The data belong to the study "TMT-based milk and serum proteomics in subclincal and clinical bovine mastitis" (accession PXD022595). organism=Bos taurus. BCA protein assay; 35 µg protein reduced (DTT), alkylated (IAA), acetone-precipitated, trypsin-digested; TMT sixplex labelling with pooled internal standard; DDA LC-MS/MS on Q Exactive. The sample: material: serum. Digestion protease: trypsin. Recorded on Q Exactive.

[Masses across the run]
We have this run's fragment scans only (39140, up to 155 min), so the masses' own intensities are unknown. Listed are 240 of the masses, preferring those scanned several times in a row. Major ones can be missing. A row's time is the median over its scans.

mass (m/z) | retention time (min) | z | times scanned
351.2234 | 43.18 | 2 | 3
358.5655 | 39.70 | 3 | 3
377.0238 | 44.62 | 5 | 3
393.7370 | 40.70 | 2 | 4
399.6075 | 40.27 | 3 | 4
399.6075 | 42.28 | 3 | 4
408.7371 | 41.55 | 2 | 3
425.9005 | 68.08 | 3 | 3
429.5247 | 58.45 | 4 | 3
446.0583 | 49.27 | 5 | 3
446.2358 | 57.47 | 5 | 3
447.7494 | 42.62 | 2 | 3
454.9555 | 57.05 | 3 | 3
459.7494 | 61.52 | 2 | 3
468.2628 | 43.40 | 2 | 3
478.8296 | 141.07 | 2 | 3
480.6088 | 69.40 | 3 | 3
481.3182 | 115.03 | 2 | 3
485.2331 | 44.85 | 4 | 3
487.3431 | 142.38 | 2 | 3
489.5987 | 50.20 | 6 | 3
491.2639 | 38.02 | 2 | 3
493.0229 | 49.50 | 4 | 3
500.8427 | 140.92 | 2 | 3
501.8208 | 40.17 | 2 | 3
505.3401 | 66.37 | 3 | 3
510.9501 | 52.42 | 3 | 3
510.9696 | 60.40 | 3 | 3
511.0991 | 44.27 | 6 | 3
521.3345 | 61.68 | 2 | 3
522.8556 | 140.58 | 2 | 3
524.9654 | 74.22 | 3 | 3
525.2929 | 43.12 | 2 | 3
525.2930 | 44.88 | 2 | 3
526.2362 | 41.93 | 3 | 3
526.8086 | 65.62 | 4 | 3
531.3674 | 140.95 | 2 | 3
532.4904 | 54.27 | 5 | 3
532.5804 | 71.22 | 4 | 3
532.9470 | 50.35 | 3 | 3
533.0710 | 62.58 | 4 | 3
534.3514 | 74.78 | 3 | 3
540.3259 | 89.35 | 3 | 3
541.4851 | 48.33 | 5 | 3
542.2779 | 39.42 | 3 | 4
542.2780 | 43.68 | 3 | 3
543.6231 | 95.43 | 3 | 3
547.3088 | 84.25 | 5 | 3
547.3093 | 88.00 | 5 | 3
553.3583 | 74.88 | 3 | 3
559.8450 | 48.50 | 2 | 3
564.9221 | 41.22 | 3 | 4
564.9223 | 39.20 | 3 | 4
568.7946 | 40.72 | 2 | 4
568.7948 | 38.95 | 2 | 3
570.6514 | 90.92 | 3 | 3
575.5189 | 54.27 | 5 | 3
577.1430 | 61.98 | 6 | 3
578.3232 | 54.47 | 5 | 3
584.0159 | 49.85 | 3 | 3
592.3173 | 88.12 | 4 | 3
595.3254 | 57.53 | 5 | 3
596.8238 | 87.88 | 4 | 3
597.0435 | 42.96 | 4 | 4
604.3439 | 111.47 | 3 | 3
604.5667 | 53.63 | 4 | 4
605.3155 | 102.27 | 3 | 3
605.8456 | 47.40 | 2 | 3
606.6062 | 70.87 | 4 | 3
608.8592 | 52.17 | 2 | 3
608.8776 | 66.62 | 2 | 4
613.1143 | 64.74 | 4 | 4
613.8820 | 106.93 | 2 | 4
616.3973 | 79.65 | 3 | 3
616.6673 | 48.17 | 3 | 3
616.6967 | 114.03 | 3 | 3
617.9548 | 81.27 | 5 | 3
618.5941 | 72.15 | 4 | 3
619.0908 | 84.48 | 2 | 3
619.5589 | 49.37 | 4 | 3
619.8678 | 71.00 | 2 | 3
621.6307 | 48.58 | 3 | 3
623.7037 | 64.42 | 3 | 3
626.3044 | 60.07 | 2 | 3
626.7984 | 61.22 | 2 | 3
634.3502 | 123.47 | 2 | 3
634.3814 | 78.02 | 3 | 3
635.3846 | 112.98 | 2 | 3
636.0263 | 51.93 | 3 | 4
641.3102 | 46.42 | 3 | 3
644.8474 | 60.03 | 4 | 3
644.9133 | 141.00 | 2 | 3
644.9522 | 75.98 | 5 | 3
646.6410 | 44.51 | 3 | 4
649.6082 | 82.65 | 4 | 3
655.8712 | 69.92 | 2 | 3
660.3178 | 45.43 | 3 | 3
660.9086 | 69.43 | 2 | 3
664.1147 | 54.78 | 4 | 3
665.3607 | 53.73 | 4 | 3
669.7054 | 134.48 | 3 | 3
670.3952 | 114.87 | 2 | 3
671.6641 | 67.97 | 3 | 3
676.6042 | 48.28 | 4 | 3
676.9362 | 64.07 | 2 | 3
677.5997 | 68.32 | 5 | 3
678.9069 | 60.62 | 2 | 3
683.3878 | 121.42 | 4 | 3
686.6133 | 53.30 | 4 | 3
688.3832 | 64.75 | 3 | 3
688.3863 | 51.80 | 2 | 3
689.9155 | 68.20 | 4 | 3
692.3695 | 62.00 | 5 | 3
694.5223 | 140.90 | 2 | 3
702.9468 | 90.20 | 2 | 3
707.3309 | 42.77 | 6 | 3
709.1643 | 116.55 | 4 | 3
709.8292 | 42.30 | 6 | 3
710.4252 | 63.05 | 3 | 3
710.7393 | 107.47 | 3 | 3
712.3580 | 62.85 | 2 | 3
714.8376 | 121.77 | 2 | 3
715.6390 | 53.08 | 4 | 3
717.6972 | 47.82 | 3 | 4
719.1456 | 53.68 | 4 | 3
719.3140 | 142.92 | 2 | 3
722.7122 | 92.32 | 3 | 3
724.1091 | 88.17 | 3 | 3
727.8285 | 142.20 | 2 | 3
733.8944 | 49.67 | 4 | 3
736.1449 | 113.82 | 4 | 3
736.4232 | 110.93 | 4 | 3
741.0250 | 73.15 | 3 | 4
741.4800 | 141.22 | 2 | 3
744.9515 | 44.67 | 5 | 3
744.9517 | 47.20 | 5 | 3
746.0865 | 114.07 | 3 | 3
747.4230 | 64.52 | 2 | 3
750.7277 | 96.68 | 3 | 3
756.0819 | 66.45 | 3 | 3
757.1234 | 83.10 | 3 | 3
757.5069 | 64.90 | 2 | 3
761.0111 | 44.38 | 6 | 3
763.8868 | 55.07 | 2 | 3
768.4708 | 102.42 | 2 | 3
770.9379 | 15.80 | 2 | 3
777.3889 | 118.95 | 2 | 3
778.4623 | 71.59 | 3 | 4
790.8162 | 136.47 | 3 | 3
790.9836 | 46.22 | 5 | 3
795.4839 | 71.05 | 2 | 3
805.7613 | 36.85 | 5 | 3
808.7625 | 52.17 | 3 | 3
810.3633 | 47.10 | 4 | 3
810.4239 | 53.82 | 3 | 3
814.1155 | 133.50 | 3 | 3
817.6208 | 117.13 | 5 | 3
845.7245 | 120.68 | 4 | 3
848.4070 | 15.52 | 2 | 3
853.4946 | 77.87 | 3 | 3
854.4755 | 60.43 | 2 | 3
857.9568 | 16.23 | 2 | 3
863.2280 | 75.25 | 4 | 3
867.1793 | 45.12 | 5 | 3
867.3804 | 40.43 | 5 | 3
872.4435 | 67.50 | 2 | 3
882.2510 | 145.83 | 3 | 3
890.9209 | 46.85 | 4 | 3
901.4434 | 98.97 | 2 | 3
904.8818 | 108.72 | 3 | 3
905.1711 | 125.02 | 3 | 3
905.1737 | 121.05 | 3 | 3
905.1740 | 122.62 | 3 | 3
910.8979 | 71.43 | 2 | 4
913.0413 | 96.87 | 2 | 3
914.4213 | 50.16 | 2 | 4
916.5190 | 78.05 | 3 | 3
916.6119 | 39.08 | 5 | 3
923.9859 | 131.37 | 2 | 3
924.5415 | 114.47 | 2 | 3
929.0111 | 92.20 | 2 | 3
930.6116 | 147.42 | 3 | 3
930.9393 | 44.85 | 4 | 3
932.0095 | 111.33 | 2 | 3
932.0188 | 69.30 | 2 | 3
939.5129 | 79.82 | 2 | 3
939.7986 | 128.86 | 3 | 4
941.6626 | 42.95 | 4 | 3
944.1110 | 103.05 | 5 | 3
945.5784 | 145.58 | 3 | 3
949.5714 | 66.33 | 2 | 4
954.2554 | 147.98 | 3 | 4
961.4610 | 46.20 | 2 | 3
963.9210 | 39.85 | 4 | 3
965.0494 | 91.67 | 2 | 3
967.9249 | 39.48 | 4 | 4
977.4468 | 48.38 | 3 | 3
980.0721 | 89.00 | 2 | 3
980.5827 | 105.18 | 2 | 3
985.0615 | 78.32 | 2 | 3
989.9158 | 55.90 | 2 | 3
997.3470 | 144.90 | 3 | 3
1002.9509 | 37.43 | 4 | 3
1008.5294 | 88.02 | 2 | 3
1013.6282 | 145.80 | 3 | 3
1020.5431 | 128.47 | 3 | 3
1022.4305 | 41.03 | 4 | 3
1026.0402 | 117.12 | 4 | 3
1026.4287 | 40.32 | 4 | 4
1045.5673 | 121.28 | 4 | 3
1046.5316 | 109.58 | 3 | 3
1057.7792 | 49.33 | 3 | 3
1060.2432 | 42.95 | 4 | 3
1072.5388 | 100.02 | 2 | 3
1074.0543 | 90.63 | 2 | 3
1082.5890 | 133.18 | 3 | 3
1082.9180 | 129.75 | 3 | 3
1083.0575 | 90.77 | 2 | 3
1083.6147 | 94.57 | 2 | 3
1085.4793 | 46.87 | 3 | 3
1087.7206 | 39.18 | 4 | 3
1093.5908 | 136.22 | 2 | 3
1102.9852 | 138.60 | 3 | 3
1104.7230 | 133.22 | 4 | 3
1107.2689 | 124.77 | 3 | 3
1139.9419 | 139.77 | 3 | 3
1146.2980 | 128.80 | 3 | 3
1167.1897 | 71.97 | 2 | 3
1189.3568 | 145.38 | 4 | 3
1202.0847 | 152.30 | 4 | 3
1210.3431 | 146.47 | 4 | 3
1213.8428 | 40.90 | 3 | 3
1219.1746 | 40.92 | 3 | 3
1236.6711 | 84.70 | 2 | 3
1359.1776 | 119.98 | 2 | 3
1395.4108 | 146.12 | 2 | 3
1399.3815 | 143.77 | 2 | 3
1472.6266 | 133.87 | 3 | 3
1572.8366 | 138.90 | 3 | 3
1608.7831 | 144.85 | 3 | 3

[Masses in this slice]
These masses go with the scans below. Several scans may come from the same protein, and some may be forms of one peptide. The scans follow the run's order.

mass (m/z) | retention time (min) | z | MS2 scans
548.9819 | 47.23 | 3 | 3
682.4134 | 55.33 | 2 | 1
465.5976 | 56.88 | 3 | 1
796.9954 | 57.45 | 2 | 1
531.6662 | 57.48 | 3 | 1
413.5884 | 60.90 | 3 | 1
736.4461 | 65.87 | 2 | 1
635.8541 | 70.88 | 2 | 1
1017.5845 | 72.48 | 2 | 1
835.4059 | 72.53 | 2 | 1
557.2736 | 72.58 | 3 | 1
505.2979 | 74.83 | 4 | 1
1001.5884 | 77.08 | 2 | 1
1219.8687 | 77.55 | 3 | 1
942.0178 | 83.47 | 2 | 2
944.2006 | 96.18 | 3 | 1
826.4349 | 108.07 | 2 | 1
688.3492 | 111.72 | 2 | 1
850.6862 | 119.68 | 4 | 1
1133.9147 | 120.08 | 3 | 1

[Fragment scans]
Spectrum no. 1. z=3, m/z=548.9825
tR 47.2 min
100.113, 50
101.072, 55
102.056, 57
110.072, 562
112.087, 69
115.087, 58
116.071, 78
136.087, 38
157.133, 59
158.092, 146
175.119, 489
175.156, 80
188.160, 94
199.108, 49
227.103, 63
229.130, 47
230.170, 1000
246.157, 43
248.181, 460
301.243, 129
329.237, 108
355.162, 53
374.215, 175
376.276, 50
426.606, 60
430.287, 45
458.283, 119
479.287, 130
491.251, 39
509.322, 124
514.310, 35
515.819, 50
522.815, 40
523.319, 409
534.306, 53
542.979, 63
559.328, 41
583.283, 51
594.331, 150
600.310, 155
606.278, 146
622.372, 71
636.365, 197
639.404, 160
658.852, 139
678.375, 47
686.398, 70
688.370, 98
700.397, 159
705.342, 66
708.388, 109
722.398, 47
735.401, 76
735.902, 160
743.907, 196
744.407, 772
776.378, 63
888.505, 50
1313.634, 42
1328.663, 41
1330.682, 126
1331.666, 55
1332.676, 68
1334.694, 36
Top candidate: [TMT6plex]-VETEK[TMT6plex]PEQAR (prob. 99%)
Protein: Protein HP-20 homolog (Q2KIT0)
Fragment ions:
mz,ion
101.07,immonium Q
102.06,immonium E
112.09,immonium R-NH3
158.09,y1-NH3
175.12,y1
229.13,y2-NH3
230.17,intact tag
246.16,y2
301.24,a1
329.24,b1
355.16,int PEQ
374.22,y3
430.29,a2
458.28,b2
479.29,y6 2+
514.31,b5-H2O 2+
523.32,b5 2+
542.98,p-H2O 3+
559.33,b3
583.28,y5-NH3
594.33,y8 2+
600.31,y5
636.37,b7 2+
658.85,y9 2+
688.37,b4
700.40,b8 2+

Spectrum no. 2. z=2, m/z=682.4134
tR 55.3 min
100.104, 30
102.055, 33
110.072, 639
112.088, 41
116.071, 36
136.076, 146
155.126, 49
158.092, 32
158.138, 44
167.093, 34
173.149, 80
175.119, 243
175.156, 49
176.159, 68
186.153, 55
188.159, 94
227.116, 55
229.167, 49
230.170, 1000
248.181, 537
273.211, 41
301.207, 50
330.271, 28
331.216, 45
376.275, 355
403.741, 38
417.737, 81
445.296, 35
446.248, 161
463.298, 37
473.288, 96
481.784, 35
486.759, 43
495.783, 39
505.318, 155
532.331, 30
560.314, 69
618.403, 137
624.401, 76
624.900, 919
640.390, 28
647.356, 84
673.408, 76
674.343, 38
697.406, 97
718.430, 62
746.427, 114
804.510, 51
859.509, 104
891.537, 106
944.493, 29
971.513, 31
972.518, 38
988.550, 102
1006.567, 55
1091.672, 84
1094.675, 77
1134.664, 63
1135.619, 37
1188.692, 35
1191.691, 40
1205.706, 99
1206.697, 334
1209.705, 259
Top candidate: DK[TMT6plex]SSVLEK[TMT6plex] (prob. 99%)
Protein: Protein HP-20 homolog (Q2KIT0)
Fragment ions:
mz,ion
102.06,immonium E
230.17,intact tag
376.28,y1
445.30,a2
473.29,b2
505.32,y2
532.33,a3
618.40,y3
624.90,y7 2+
647.36,b4
673.41,p-H2O 2+
718.43,a5
746.43,b5
804.51,y5
859.51,b6
891.54,y6
988.55,b7

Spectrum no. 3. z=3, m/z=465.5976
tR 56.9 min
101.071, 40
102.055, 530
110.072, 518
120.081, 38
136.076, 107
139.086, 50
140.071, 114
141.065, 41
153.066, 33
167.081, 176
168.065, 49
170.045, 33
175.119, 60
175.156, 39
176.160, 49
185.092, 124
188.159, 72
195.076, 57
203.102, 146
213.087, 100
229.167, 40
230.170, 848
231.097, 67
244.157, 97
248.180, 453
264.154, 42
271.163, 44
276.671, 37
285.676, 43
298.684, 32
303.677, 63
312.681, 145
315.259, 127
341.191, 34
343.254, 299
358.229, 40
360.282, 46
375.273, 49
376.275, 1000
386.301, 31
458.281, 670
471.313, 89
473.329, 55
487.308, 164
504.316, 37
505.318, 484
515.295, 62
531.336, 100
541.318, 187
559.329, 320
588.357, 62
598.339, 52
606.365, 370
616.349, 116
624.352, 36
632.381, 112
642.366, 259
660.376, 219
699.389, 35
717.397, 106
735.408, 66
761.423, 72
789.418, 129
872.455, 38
Top candidate: [TMT6plex]-LDTTETEK[TMT6plex] (prob. 99%)
Protein: Protein HP-25 homolog 2 (Q2KIU3)
Fragment ions:
mz,ion
102.06,immonium E
185.09,int TT-H2O
203.10,int TT
213.09,int TE-H2O
230.17,intact tag
231.10,int TE
244.16,y2-H2O 2+
315.26,a1
343.25,b1
376.28,y1
458.28,b2
487.31,y2-H2O
505.32,y2
531.34,a3
541.32,b3-H2O
559.33,b3
588.36,y3-H2O
606.37,y3
632.38,a4
642.37,b4-H2O
660.38,b4
717.40,y4-H2O
735.41,y4
761.42,a5
789.42,b5
872.46,b6-H2O

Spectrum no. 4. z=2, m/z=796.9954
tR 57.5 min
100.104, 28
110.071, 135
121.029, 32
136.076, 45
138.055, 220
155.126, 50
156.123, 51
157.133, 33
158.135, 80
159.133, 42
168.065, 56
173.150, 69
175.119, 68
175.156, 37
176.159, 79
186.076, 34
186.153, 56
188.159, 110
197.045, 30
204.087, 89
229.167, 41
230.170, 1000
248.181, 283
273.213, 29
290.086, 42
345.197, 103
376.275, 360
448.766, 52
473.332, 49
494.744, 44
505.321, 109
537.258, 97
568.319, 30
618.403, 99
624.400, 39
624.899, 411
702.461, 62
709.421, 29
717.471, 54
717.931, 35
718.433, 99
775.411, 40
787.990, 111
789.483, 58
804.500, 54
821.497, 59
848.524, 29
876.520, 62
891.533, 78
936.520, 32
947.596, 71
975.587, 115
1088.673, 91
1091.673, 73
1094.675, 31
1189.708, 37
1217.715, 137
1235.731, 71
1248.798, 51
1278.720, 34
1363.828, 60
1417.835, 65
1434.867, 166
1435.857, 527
Compared with scan 2, the neutral mass is about 229.16 Da heavier. Shared peaks include that scan's y1, y2, y3, y5, y6 and y7 2+. Moved by the same mass: scan 2's b2 to 702.46, b4 to 876.52, b5 to 975.59, b6 to 1088.67, b7 to 1217.72.
Top candidate: [TMT6plex]-DK[TMT6plex]SSVLEK[TMT6plex] (prob. 99%)
Protein: Protein HP-20 homolog (Q2KIT0)
Fragment ions:
mz,ion
230.17,intact tag
345.20,b1
376.28,y1
505.32,y2
618.40,y3
624.90,y7 2+
702.46,b2
717.47,y4
787.99,p-H2O 2+
789.48,b3
804.50,y5
848.52,a4
876.52,b4
891.53,y6
947.60,a5
975.59,b5
1088.67,b6
1217.72,b7
1248.80,y7

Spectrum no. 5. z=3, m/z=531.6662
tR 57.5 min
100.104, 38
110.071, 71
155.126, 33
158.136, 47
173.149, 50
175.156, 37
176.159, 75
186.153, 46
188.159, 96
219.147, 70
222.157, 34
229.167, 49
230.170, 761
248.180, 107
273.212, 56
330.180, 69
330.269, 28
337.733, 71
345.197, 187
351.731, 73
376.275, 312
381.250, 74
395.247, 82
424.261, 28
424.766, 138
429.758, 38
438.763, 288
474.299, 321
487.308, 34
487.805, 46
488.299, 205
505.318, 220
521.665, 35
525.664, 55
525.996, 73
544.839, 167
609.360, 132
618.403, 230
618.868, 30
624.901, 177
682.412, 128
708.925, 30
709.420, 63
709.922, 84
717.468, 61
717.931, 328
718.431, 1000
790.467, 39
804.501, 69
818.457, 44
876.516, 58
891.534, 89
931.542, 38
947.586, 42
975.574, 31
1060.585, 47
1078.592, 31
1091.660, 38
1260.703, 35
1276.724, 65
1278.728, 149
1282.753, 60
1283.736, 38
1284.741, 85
Same neutral mass as scan 4, in a different charge state and at about the same time. Recurring here: scan 4's b4, y1, y2, y3, y4, y5, y6 and y7 2+.
Top candidate: [TMT6plex]-DK[TMT6plex]SSVLEK[TMT6plex] (prob. 99%)
Protein: Protein HP-20 homolog (Q2KIT0)
Fragment ions:
mz,ion
230.17,intact tag
345.20,b1
351.73,b2 2+
376.28,y1
395.25,b3 2+
429.76,b4-H2O 2+
438.76,b4 2+
487.31,y2-H2O
488.30,b5 2+
505.32,y2
525.66,p-H2O 3+
526.00,p-H2O 3+ iso1
544.84,b6 2+
609.36,b7 2+
618.40,y3
624.90,y7 2+
717.47,y4
804.50,y5
876.52,b4
891.53,y6

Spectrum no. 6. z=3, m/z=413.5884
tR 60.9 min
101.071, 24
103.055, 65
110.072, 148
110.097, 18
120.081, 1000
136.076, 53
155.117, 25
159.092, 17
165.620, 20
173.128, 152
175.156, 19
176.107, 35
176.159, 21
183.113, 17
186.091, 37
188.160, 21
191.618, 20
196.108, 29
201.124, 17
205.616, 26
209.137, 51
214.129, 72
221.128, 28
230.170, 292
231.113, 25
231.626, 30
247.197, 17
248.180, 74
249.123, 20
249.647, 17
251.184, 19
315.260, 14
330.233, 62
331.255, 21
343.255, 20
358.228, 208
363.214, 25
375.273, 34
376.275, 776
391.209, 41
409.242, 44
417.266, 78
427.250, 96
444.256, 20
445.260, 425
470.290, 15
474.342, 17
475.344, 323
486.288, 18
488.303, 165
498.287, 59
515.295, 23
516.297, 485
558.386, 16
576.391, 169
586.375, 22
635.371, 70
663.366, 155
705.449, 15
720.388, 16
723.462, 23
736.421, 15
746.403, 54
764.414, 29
Top candidate: [TMT6plex]-QSAFTVK[TMT6plex] (prob. 99%)
Protein: Protein HP-20 homolog (Q2KIT0)
Fragment ions:
mz,ion
101.07,immonium Q
120.08,immonium F
173.13,int TV-CO
183.11,int TV-H2O
201.12,int TV
221.13,int FT-CO
230.17,intact tag
231.11,int FT-H2O
249.12,int FT
330.23,a1
358.23,b1
376.28,y1
417.27,a2
427.25,b2-H2O
445.26,b2
475.34,y2
488.30,a3
498.29,b3-H2O
516.30,b3
558.39,y3-H2O
576.39,y3
635.37,a4
663.37,b4
705.45,y4-H2O
723.46,y4
736.42,a5
746.40,b5-H2O
764.41,b5

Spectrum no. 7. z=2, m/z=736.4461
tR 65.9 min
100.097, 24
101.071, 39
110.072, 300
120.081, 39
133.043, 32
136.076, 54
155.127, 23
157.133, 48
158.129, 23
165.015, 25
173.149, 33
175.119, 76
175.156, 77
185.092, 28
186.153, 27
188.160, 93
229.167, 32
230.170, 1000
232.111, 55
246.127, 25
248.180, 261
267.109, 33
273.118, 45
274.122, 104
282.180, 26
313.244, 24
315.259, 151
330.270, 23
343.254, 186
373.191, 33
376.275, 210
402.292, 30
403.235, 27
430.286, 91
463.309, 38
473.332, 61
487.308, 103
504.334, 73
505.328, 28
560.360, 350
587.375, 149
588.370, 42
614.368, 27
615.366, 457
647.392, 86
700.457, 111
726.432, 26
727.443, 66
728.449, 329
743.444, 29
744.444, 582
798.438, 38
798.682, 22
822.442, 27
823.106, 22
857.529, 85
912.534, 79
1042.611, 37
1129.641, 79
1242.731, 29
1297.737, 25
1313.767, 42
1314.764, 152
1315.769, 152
Top candidate: [TMT6plex]-LSGQLPSPSK[TMT6plex] (prob. 99%)
Protein: Protein HP-20 homolog (Q2KIT0)
Fragment ions:
mz,ion
101.07,immonium Q
185.09,int PS
230.17,intact tag
273.12,int SGQ
315.26,a1
343.25,b1
376.28,y1
402.29,a2
430.29,b2
463.31,y2
487.31,b3
560.36,y3
587.38,a4
615.37,b4
647.39,y4
700.46,a5
726.43,y5-H2O
727.44,p-H2O 2+
728.45,b5
744.44,y5
857.53,y6
912.53,b7
1042.61,y8
1129.64,y9

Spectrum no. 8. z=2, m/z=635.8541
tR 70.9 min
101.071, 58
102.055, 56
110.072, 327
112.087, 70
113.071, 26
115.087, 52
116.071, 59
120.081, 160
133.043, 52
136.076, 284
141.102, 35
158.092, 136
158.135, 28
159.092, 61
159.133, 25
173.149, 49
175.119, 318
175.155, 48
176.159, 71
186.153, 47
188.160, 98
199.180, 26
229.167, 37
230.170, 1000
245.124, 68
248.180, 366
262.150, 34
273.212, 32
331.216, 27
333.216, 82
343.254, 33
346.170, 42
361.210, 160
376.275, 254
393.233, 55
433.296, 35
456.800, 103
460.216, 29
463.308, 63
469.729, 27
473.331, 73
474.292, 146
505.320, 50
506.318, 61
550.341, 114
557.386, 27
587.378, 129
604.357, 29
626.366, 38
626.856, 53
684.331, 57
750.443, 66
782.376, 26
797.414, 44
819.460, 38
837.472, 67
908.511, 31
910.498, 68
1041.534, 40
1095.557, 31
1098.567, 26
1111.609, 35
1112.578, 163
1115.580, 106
Top candidate: [TMT6plex]-MLIYSATSR (prob. 75%); else another sequence or form (prob. 25%)
Fragment ions:
mz,ion
112.09,immonium R-NH3
136.08,immonium Y
158.09,y1-NH3
175.12,y1
230.17,intact tag
245.12,y2-NH3
262.15,y2
333.22,a1
346.17,y3-NH3
361.21,b1
474.29,b2
587.38,b3
684.33,y6
750.44,b4
797.41,y7
819.46,b5-H2O
837.47,b5
908.51,b6
910.50,y8

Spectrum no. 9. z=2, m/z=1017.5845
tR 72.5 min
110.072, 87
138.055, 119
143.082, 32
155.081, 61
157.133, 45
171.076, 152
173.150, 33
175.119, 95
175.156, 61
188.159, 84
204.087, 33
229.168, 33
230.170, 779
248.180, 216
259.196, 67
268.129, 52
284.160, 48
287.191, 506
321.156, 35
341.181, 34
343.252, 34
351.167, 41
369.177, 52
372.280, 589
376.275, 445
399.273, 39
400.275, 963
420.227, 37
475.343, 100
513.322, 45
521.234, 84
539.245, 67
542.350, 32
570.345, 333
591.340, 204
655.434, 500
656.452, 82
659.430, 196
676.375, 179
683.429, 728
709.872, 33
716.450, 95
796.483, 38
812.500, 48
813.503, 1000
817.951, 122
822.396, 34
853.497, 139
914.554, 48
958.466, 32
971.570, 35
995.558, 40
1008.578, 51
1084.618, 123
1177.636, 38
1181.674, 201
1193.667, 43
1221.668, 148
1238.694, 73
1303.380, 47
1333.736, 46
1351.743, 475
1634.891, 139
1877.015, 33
Top candidate: [TMT6plex]-GIP[Oxidation]GLP[Oxidation]GPP[Oxidation]GTPGPSVK[TMT6plex] (prob. 90%)
Protein: Protein HP-20 homolog (Q2KIT0)
Fragment ions:
mz,ion
143.08,int P[Oxidation]G-CO
155.08,int GP
171.08,int P[Oxidation]G
230.17,intact tag
259.20,a1
268.13,int P[Oxidation]GP
284.16,int IP[Oxidation]G
287.19,b1
341.18,int GLP[Oxidation]G
369.18,int PP[Oxidation]GT
372.28,a2
376.28,y1
400.28,b2
475.34,y2
513.32,b3
539.25,int P[Oxidation]GPP[Oxidation]GT
542.35,a4
570.35,b4
591.34,y10 2+
655.43,a5
659.43,y4
676.38,y12 2+
683.43,b5
716.45,y5
796.48,b6
813.50,y6
817.95,y15 2+
853.50,b7
914.55,y7
971.57,y8
1008.58,p-H2O 2+
1084.62,y9
1181.67,y10
1193.67,a11
1221.67,b11
1238.69,y11
1333.74,y12-H2O
1351.74,y12
1634.89,y15

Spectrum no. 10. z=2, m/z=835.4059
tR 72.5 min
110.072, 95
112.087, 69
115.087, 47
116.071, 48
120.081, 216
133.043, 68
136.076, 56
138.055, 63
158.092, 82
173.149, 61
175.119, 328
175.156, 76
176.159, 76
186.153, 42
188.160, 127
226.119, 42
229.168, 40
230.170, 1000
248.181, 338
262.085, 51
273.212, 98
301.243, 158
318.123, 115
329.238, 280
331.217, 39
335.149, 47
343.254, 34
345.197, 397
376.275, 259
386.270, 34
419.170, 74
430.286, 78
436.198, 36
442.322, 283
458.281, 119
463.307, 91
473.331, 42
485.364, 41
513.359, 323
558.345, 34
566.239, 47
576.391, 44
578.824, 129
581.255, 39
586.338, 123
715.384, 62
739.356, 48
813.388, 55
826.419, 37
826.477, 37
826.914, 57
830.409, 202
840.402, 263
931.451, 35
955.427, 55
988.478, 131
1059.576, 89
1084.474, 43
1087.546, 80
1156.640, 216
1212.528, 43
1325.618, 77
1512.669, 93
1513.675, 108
Top candidate: [TMT6plex]-DLQEDTGVFTC[Carbamidomethyl]R (prob. 99%)
Protein: Protein HP-20 homolog (Q2KIT0)
Fragment ions:
mz,ion
112.09,immonium R-NH3
120.08,immonium F
133.04,immonium C(cam)
158.09,y1-NH3
175.12,y1
230.17,intact tag
318.12,y2-NH3
335.15,y2
345.20,b1
419.17,y3-NH3
430.29,a2
436.20,y3
458.28,b2
558.35,a3
566.24,y4-NH3
586.34,b3
715.38,b4
739.36,y6
813.39,b5-NH3
830.41,b5
840.40,y7
931.45,b6
955.43,y8
988.48,b7
1084.47,y9
1087.55,b8
1212.53,y10
1325.62,y11

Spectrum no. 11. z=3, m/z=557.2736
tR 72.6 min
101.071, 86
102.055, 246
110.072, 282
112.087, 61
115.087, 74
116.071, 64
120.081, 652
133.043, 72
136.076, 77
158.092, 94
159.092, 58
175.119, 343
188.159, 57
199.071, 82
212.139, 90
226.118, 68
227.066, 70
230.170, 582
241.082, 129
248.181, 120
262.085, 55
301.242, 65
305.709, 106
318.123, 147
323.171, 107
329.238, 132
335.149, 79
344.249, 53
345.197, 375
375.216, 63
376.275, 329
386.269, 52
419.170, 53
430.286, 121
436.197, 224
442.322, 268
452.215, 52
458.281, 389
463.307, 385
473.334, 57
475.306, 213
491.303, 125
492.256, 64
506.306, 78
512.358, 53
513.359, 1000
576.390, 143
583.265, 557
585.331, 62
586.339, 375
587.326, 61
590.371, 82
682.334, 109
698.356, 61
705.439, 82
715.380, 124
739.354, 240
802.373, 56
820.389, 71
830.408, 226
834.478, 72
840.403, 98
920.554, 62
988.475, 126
Same neutral mass as scan 10, in a different charge state and at about the same time. Shared peaks include that scan's b4, b5, b7, y1, y2, y3, y6 and y7.
Top candidate: [TMT6plex]-DLQEDTGVFTC[Carbamidomethyl]R (prob. 99%)
Protein: Protein HP-20 homolog (Q2KIT0)
Fragment ions:
mz,ion
101.07,immonium Q
102.06,immonium E
112.09,immonium R-NH3
120.08,immonium F
133.04,immonium C(cam)
158.09,y1-NH3
175.12,y1
230.17,intact tag
262.09,int TC[Carbamidomethyl]
318.12,y2-NH3
335.15,y2
345.20,b1
419.17,y3-NH3
430.29,a2
436.20,y3
458.28,b2
583.27,y4
586.34,b3
682.33,y5
698.36,b4-NH3
715.38,b4
739.35,y6
830.41,b5
840.40,y7
988.48,b7

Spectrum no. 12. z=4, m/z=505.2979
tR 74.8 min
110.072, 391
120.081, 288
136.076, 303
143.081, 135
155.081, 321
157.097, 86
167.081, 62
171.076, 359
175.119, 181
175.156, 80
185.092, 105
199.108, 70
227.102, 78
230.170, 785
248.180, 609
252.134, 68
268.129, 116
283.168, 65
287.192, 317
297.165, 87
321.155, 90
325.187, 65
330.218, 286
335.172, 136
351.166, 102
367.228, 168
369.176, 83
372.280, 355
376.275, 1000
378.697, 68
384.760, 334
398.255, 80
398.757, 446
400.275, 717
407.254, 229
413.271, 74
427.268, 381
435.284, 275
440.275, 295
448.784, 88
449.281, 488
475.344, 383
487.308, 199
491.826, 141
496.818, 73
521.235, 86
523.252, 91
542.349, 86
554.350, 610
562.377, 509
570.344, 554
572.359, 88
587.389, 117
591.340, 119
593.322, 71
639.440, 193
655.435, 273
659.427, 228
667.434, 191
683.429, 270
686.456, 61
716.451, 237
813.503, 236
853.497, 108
Top candidate: [TMT6plex]-GIP[Oxidation]GLP[Oxidation]GPPGTPGPSVK[TMT6plex] (prob. 45%); else [TMT6plex]-GIPGLP[Oxidation]GPP[Oxidation]GTPGPSVK[TMT6plex] (prob. 10%); else [TMT6plex]-GIP[Oxidation]GLPGPP[Oxidation]GTPGPSVK[TMT6plex] (prob. 10%); else another sequence or form (prob. 35%)
The doubt is over which residue is modified.
Protein: Protein HP-20 homolog (Q2KIT0), if the peptide is right
Fragment ions for the leading candidate:
mz,ion
230.17,intact tag
252.13,int GPP
268.13,int P[Oxidation]GP
287.19,b1
330.22,y4 2+
372.28,a2
376.28,y1
400.28,b2
407.25,y6 2+
475.34,y2
523.25,int P[Oxidation]GPPGT
542.35,a4
562.38,y3
570.34,b4
655.44,a5
659.43,y4
683.43,b5
716.45,y5
813.50,y6
853.50,b7

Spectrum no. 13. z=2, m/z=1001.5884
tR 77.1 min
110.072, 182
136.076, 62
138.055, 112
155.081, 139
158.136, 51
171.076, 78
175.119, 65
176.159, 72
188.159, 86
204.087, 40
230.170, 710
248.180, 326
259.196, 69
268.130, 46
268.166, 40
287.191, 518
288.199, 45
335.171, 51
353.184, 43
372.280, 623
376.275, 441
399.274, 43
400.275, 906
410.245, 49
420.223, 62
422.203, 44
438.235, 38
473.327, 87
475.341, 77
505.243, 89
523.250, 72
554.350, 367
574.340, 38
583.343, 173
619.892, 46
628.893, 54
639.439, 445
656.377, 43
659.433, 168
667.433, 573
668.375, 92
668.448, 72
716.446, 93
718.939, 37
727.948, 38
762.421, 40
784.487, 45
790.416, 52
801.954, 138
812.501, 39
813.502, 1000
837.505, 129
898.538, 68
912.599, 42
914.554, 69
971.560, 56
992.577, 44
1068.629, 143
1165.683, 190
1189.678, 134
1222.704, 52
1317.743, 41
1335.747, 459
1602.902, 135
Relative to scan 9, the neutral mass is about 31.99 Da lighter. Shared peaks include scan 9's b2, y1, y2, y4, y5, y6, y7 and y8. Moved by the same mass, divided by the ion's charge: scan 9's b11 to 1189.68, y15 to 1602.90, y15 2+ to 801.95.
Top candidate: [TMT6plex]-GIPGLP[Oxidation]GPPGTPGPSVK[TMT6plex] (prob. 90%)
Protein: Protein HP-20 homolog (Q2KIT0)
Fragment ions:
mz,ion
155.08,int PG
171.08,int P[Oxidation]G
230.17,intact tag
259.20,a1
268.13,int P[Oxidation]GP
268.17,int IPG
287.19,b1
353.18,int PPGT
372.28,a2
376.28,y1
400.28,b2
422.20,int P[Oxidation]GPPG
438.24,int PGLP[Oxidation]G
475.34,y2
523.25,int P[Oxidation]GPPGT
554.35,b4
574.34,y10-H2O 2+
583.34,y10 2+
639.44,a5
659.43,y4
667.43,b5
668.38,y12 2+
716.45,y5
801.95,y15 2+
813.50,y6
837.51,b7
914.55,y7
971.56,y8
992.58,p-H2O 2+
1068.63,y9
1165.68,y10
1189.68,b11
1222.70,y11
1317.74,y12-H2O
1335.75,y12
1602.90,y15

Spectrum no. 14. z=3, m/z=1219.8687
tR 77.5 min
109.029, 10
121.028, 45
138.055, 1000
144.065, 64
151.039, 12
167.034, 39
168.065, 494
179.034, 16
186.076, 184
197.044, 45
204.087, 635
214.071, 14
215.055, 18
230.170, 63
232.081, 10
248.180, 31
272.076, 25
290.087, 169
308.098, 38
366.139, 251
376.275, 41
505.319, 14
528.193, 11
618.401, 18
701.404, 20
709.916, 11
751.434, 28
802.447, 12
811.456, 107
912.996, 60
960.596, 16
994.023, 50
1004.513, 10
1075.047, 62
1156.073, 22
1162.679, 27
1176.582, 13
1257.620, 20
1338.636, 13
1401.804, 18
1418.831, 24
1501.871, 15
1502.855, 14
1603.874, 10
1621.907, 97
Top candidate: [TMT6plex]-N[Glycan:HexNAc4Hex5NeuGc2]DTQILEK[TMT6plex] at M+2 (prob. 90%)
Protein: Protein HP-25 homolog 2 (Q2KIU3)
Fragment ions:
mz,ion
138.06,oxonium HexNAc fragment
144.07,oxonium HexNAc fragment
168.07,oxonium HexNAc-2H2O
186.08,oxonium HexNAc-H2O
204.09,oxonium HexNAc
230.17,intact tag
290.09,oxonium NeuGc-H2O
308.10,oxonium NeuGc
366.14,oxonium HexHexNAc
376.28,y1
505.32,y2
528.19,oxonium Hex2HexNAc
618.40,y3
709.92,Y0 2+
811.46,Y1 2+
913.00,Y2 2+
960.60,y6
994.02,Y3 2+
1075.05,Y4 2+
1156.07,Y5 2+
1418.83,Y0
1621.91,Y1

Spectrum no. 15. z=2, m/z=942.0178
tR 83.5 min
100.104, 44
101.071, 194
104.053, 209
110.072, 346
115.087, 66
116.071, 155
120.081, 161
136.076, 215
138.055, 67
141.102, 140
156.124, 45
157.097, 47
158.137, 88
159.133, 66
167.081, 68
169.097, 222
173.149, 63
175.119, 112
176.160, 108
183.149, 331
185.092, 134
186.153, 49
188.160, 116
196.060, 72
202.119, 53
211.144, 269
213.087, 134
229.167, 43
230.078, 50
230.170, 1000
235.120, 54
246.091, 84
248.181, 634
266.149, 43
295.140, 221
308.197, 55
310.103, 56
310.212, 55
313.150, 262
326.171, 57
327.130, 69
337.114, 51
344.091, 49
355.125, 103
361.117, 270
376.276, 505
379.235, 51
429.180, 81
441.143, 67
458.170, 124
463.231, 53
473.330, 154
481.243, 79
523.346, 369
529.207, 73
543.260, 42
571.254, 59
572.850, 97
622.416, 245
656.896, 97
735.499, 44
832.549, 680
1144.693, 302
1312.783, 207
Top candidate: MNDPLPAPSQPIVFK[TMT6plex] (prob. 99%)
Protein: Protein HP-25 homolog 2 (Q2KIU3)
Fragment ions:
mz,ion
101.07,immonium Q
104.05,immonium M
120.08,immonium F
230.17,intact tag
246.09,b2
266.15,int PAP
295.14,int PSQ-H2O
308.20,int PLP
310.21,int PIV
313.15,int PSQ
326.17,int DPL
327.13,int NDP
344.09,b3-NH3
361.12,b3
376.28,y1
379.24,int PLPA
441.14,b4-NH3
458.17,b4
481.24,int PAPSQ
523.35,y2
543.26,a5
571.25,b5
572.85,y8 2+
622.42,y3
656.90,y10 2+
735.50,y4
832.55,y5
1144.69,y8
1312.78,y10

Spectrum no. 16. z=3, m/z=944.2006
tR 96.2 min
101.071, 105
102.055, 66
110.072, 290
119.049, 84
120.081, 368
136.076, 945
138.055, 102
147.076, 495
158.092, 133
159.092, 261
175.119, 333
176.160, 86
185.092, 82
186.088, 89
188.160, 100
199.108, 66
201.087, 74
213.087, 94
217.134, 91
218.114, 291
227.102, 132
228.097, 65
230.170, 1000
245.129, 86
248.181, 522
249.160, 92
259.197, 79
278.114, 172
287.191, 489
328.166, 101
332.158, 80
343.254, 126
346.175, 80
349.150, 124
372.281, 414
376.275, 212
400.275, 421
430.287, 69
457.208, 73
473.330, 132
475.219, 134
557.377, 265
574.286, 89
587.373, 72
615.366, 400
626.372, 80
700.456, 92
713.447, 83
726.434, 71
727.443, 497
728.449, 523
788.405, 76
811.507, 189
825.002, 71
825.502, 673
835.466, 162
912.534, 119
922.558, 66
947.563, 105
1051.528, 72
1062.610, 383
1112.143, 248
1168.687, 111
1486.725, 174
Against scan 7, the neutral mass is about 1358.70 Da heavier. Shared peaks include that scan's b1, b2, b4, b5 and b7.
Top candidate: [TMT6plex]-LSGQLPSPSK[TMT6plex]PVPFTEVLYNAQ (prob. 99%)
Protein: Protein HP-20 homolog (Q2KIT0)
Fragment ions:
mz,ion
101.07,immonium Q
102.06,immonium E
120.08,immonium F
136.08,immonium Y
147.08,y1
158.09,int GQ-CO
185.09,int PS
186.09,int GQ
201.09,y2-NH3
217.13,int PF-CO
218.11,y2
230.17,intact tag
245.13,int PF
278.11,int YN
328.17,int PFT-H2O
332.16,y3
343.25,b1
346.18,int PFT
349.15,int YNA
430.29,b2
475.22,int PFTE
574.29,int PFTEV
587.37,a4
615.37,b4
700.46,a5
726.43,int PSPSK[TMT6plex]
727.44,b10 2+
728.45,b5
825.50,b6
912.53,b7
947.56,b14 2+
1062.61,b16 2+
1112.14,b17 2+
1168.69,b18 2+

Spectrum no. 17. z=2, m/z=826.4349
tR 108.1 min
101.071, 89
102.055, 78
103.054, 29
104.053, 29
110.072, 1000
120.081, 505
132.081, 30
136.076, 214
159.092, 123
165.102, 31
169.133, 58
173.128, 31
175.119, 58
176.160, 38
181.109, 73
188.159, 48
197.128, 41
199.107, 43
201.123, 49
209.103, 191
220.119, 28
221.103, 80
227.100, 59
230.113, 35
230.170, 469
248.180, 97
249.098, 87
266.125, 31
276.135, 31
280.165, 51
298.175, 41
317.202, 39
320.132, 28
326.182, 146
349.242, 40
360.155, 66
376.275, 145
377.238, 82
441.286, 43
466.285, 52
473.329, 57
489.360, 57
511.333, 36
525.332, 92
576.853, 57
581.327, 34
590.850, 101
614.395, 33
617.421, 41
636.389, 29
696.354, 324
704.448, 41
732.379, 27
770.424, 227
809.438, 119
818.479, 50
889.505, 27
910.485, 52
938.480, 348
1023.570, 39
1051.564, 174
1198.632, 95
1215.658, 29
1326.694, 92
Top candidate: [TMT6plex]-FGFDIELFQHAV (prob. 99%)
Protein: Protein HP-25 homolog 2 (Q2KIU3)
Fragment ions:
mz,ion
101.07,immonium Q
102.06,immonium E
110.07,immonium H
120.08,immonium F
181.11,int HA-CO
209.10,int HA
230.17,intact tag
266.13,int QH
276.14,int FQ
326.18,y3
349.24,a1
377.24,b1
581.33,b3
696.35,b4
732.38,b10 2+
809.44,b5
910.49,a6
938.48,b6
1023.57,a7
1051.56,b7
1198.63,b8
1326.69,b9

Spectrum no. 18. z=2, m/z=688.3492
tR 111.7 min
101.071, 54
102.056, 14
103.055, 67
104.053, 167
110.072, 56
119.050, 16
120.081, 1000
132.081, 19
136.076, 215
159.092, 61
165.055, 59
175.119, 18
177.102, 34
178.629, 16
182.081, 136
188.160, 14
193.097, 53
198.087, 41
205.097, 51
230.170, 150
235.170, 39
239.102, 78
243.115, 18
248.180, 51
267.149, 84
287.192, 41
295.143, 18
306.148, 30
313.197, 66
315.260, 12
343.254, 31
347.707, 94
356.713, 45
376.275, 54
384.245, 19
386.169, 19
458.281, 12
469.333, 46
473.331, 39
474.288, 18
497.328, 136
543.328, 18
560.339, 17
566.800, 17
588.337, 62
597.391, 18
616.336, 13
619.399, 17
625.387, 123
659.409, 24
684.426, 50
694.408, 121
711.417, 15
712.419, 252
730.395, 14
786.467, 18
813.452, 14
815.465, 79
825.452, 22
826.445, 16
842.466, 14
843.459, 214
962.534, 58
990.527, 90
Top candidate: [TMT6plex]-GPIQSMFFGY (prob. 99%)
Protein: Protein HP-25 homolog 2 (Q2KIU3)
Fragment ions:
mz,ion
101.07,immonium Q
104.05,immonium M
120.08,immonium F
136.08,immonium Y
177.10,int FG-CO
182.08,y1
205.10,int FG
230.17,intact tag
239.10,y2
267.15,int FF-CO
287.19,b1
295.14,int FF
384.25,b2
386.17,y3
469.33,a3
497.33,b3
597.39,a4
625.39,b4
684.43,a5
694.41,b5-H2O
712.42,b5
815.47,a6
825.45,b6-H2O
843.46,b6
962.53,a7
990.53,b7

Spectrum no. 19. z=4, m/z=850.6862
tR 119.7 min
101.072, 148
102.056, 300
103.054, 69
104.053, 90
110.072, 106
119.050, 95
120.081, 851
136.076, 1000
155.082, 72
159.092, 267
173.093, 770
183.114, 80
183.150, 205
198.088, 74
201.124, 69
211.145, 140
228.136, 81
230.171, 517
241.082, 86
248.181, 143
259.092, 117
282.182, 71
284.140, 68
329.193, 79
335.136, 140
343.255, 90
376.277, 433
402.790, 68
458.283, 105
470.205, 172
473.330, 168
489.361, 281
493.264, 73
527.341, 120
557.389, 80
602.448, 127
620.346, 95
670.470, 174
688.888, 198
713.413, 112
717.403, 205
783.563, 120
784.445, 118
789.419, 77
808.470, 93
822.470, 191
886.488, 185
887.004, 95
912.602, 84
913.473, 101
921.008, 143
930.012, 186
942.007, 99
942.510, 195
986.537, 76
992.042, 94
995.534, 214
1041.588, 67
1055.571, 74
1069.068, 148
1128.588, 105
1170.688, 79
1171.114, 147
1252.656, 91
Compared with scan 3, the neutral mass is about 2004.94 Da heavier. Shared peaks include scan 3's b1, b2 and b5.
Top candidate: [TMT6plex]-LDTTETEK[TMT6plex]GPIQSMFFGYLLYGNYPG (prob. 99%)
Protein: Protein HP-25 homolog 2 (Q2KIU3)
Fragment ions:
mz,ion
101.07,immonium Q
102.06,immonium E
104.05,immonium M
120.08,immonium F
136.08,immonium Y
155.08,y2-H2O
173.09,y2
183.15,int PI-CO
211.15,int PI
230.17,intact tag
335.14,int YGN
343.26,b1
458.28,b2
688.89,b8 2+
717.40,b9 2+
789.42,b5
822.47,b11 2+
886.49,b12 2+
921.01,b13-H2O 2+
930.01,b13 2+
986.54,b14-H2O 2+
995.53,b14 2+
1069.07,b15 2+
1171.11,b17 2+
1252.66,b18 2+

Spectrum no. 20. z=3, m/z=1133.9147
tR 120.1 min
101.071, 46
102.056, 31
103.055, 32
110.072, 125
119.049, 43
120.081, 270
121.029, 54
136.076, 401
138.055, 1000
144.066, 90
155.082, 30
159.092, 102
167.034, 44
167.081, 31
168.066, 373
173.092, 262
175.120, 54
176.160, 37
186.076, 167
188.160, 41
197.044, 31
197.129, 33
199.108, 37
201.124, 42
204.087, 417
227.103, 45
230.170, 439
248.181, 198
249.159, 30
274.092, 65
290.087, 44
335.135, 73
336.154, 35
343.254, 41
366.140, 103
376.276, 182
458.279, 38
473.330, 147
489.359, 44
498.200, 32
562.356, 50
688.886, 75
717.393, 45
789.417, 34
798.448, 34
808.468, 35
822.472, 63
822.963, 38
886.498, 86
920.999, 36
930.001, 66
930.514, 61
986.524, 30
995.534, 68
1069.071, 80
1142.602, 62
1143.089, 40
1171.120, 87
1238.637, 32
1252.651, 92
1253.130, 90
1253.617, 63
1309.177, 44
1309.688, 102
The same neutral mass as scan 19, at another charge and at about the same time. The peaks in common include that scan's b11 2+, b12 2+, b13 2+, b14 2+, b15 2+, b17 2+, b18 2+ and y2.
Top candidate: [TMT6plex]-LDTTETEK[TMT6plex]GPIQSMFFGYLLYGNYPG (prob. 99%)
Protein: Protein HP-25 homolog 2 (Q2KIU3)
Fragment ions:
mz,ion
101.07,immonium Q
102.06,immonium E
120.08,immonium F
136.08,immonium Y
155.08,y2-H2O
173.09,y2
230.17,intact tag
335.14,int YGN
336.15,y3
343.25,b1
458.28,b2
498.20,int YGNY
688.89,b8 2+
717.39,b9 2+
789.42,b5
822.47,b11 2+
886.50,b12 2+
921.00,b13-H2O 2+
930.00,b13 2+
986.52,b14-H2O 2+
995.53,b14 2+
1069.07,b15 2+
1142.60,b16 2+
1171.12,b17 2+
1252.65,b18 2+
1309.18,b19 2+
1309.69,b19 2+ iso1

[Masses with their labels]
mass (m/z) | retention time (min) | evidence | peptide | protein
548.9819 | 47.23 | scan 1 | [TMT6plex]-VETEK[TMT6plex]PEQAR | Protein HP-20 homolog (Q2KIT0)
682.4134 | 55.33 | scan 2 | DK[TMT6plex]SSVLEK[TMT6plex] | Protein HP-20 homolog (Q2KIT0)
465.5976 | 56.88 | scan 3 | [TMT6plex]-LDTTETEK[TMT6plex] | Protein HP-25 homolog 2 (Q2KIU3)
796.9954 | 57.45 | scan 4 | [TMT6plex]-DK[TMT6plex]SSVLEK[TMT6plex] | Protein HP-20 homolog (Q2KIT0)
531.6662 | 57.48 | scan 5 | [TMT6plex]-DK[TMT6plex]SSVLEK[TMT6plex] | Protein HP-20 homolog (Q2KIT0)
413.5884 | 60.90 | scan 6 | [TMT6plex]-QSAFTVK[TMT6plex] | Protein HP-20 homolog (Q2KIT0)
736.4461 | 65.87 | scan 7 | [TMT6plex]-LSGQLPSPSK[TMT6plex] | Protein HP-20 homolog (Q2KIT0)
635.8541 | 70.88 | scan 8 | [TMT6plex]-MLIYSATSR (uncertain) | -
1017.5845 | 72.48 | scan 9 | [TMT6plex]-GIP[Oxidation]GLP[Oxidation]GPP[Oxidation]GTPGPSVK[TMT6plex] | Protein HP-20 homolog (Q2KIT0)
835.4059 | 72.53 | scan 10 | [TMT6plex]-DLQEDTGVFTC[Carbamidomethyl]R | Protein HP-20 homolog (Q2KIT0)
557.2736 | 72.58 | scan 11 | [TMT6plex]-DLQEDTGVFTC[Carbamidomethyl]R | Protein HP-20 homolog (Q2KIT0)
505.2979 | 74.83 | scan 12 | [TMT6plex]-GIP[Oxidation]GLP[Oxidation]GPPGTPGPSVK[TMT6plex] (only a guess) | Protein HP-20 homolog (Q2KIT0), if the peptide is right
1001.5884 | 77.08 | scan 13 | [TMT6plex]-GIPGLP[Oxidation]GPPGTPGPSVK[TMT6plex] | Protein HP-20 homolog (Q2KIT0)
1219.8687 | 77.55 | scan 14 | [TMT6plex]-N[Glycan:HexNAc4Hex5NeuGc2]DTQILEK[TMT6plex] at M+2 | Protein HP-25 homolog 2 (Q2KIU3)
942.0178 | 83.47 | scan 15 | MNDPLPAPSQPIVFK[TMT6plex] | Protein HP-25 homolog 2 (Q2KIU3)
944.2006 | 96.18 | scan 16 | [TMT6plex]-LSGQLPSPSK[TMT6plex]PVPFTEVLYNAQ | Protein HP-20 homolog (Q2KIT0)
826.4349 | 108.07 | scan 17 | [TMT6plex]-FGFDIELFQHAV | Protein HP-25 homolog 2 (Q2KIU3)
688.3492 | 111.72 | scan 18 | [TMT6plex]-GPIQSMFFGY | Protein HP-25 homolog 2 (Q2KIU3)
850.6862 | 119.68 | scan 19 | [TMT6plex]-LDTTETEK[TMT6plex]GPIQSMFFGYLLYGNYPG | Protein HP-25 homolog 2 (Q2KIU3)
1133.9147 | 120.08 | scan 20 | [TMT6plex]-LDTTETEK[TMT6plex]GPIQSMFFGYLLYGNYPG | Protein HP-25 homolog 2 (Q2KIU3)

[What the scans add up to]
- Scans 1, 2, 4, 5, 6, 7, 9, 10, 11, 13 and 16: 7 peptides of Protein HP-20 homolog (Q2KIT0). These scans cover residues 46-62, 68-96, 98-109, 134-141 and 172-181 of its 191 residues. Scan 12 may belong here too.
- Scans 3, 14, 15, 17, 18, 19 and 20: 6 peptides of Protein HP-25 homolog 2 (Q2KIU3). These scans cover residues 93-107, 134-145, 152-159 and 190-215 of its 215 residues.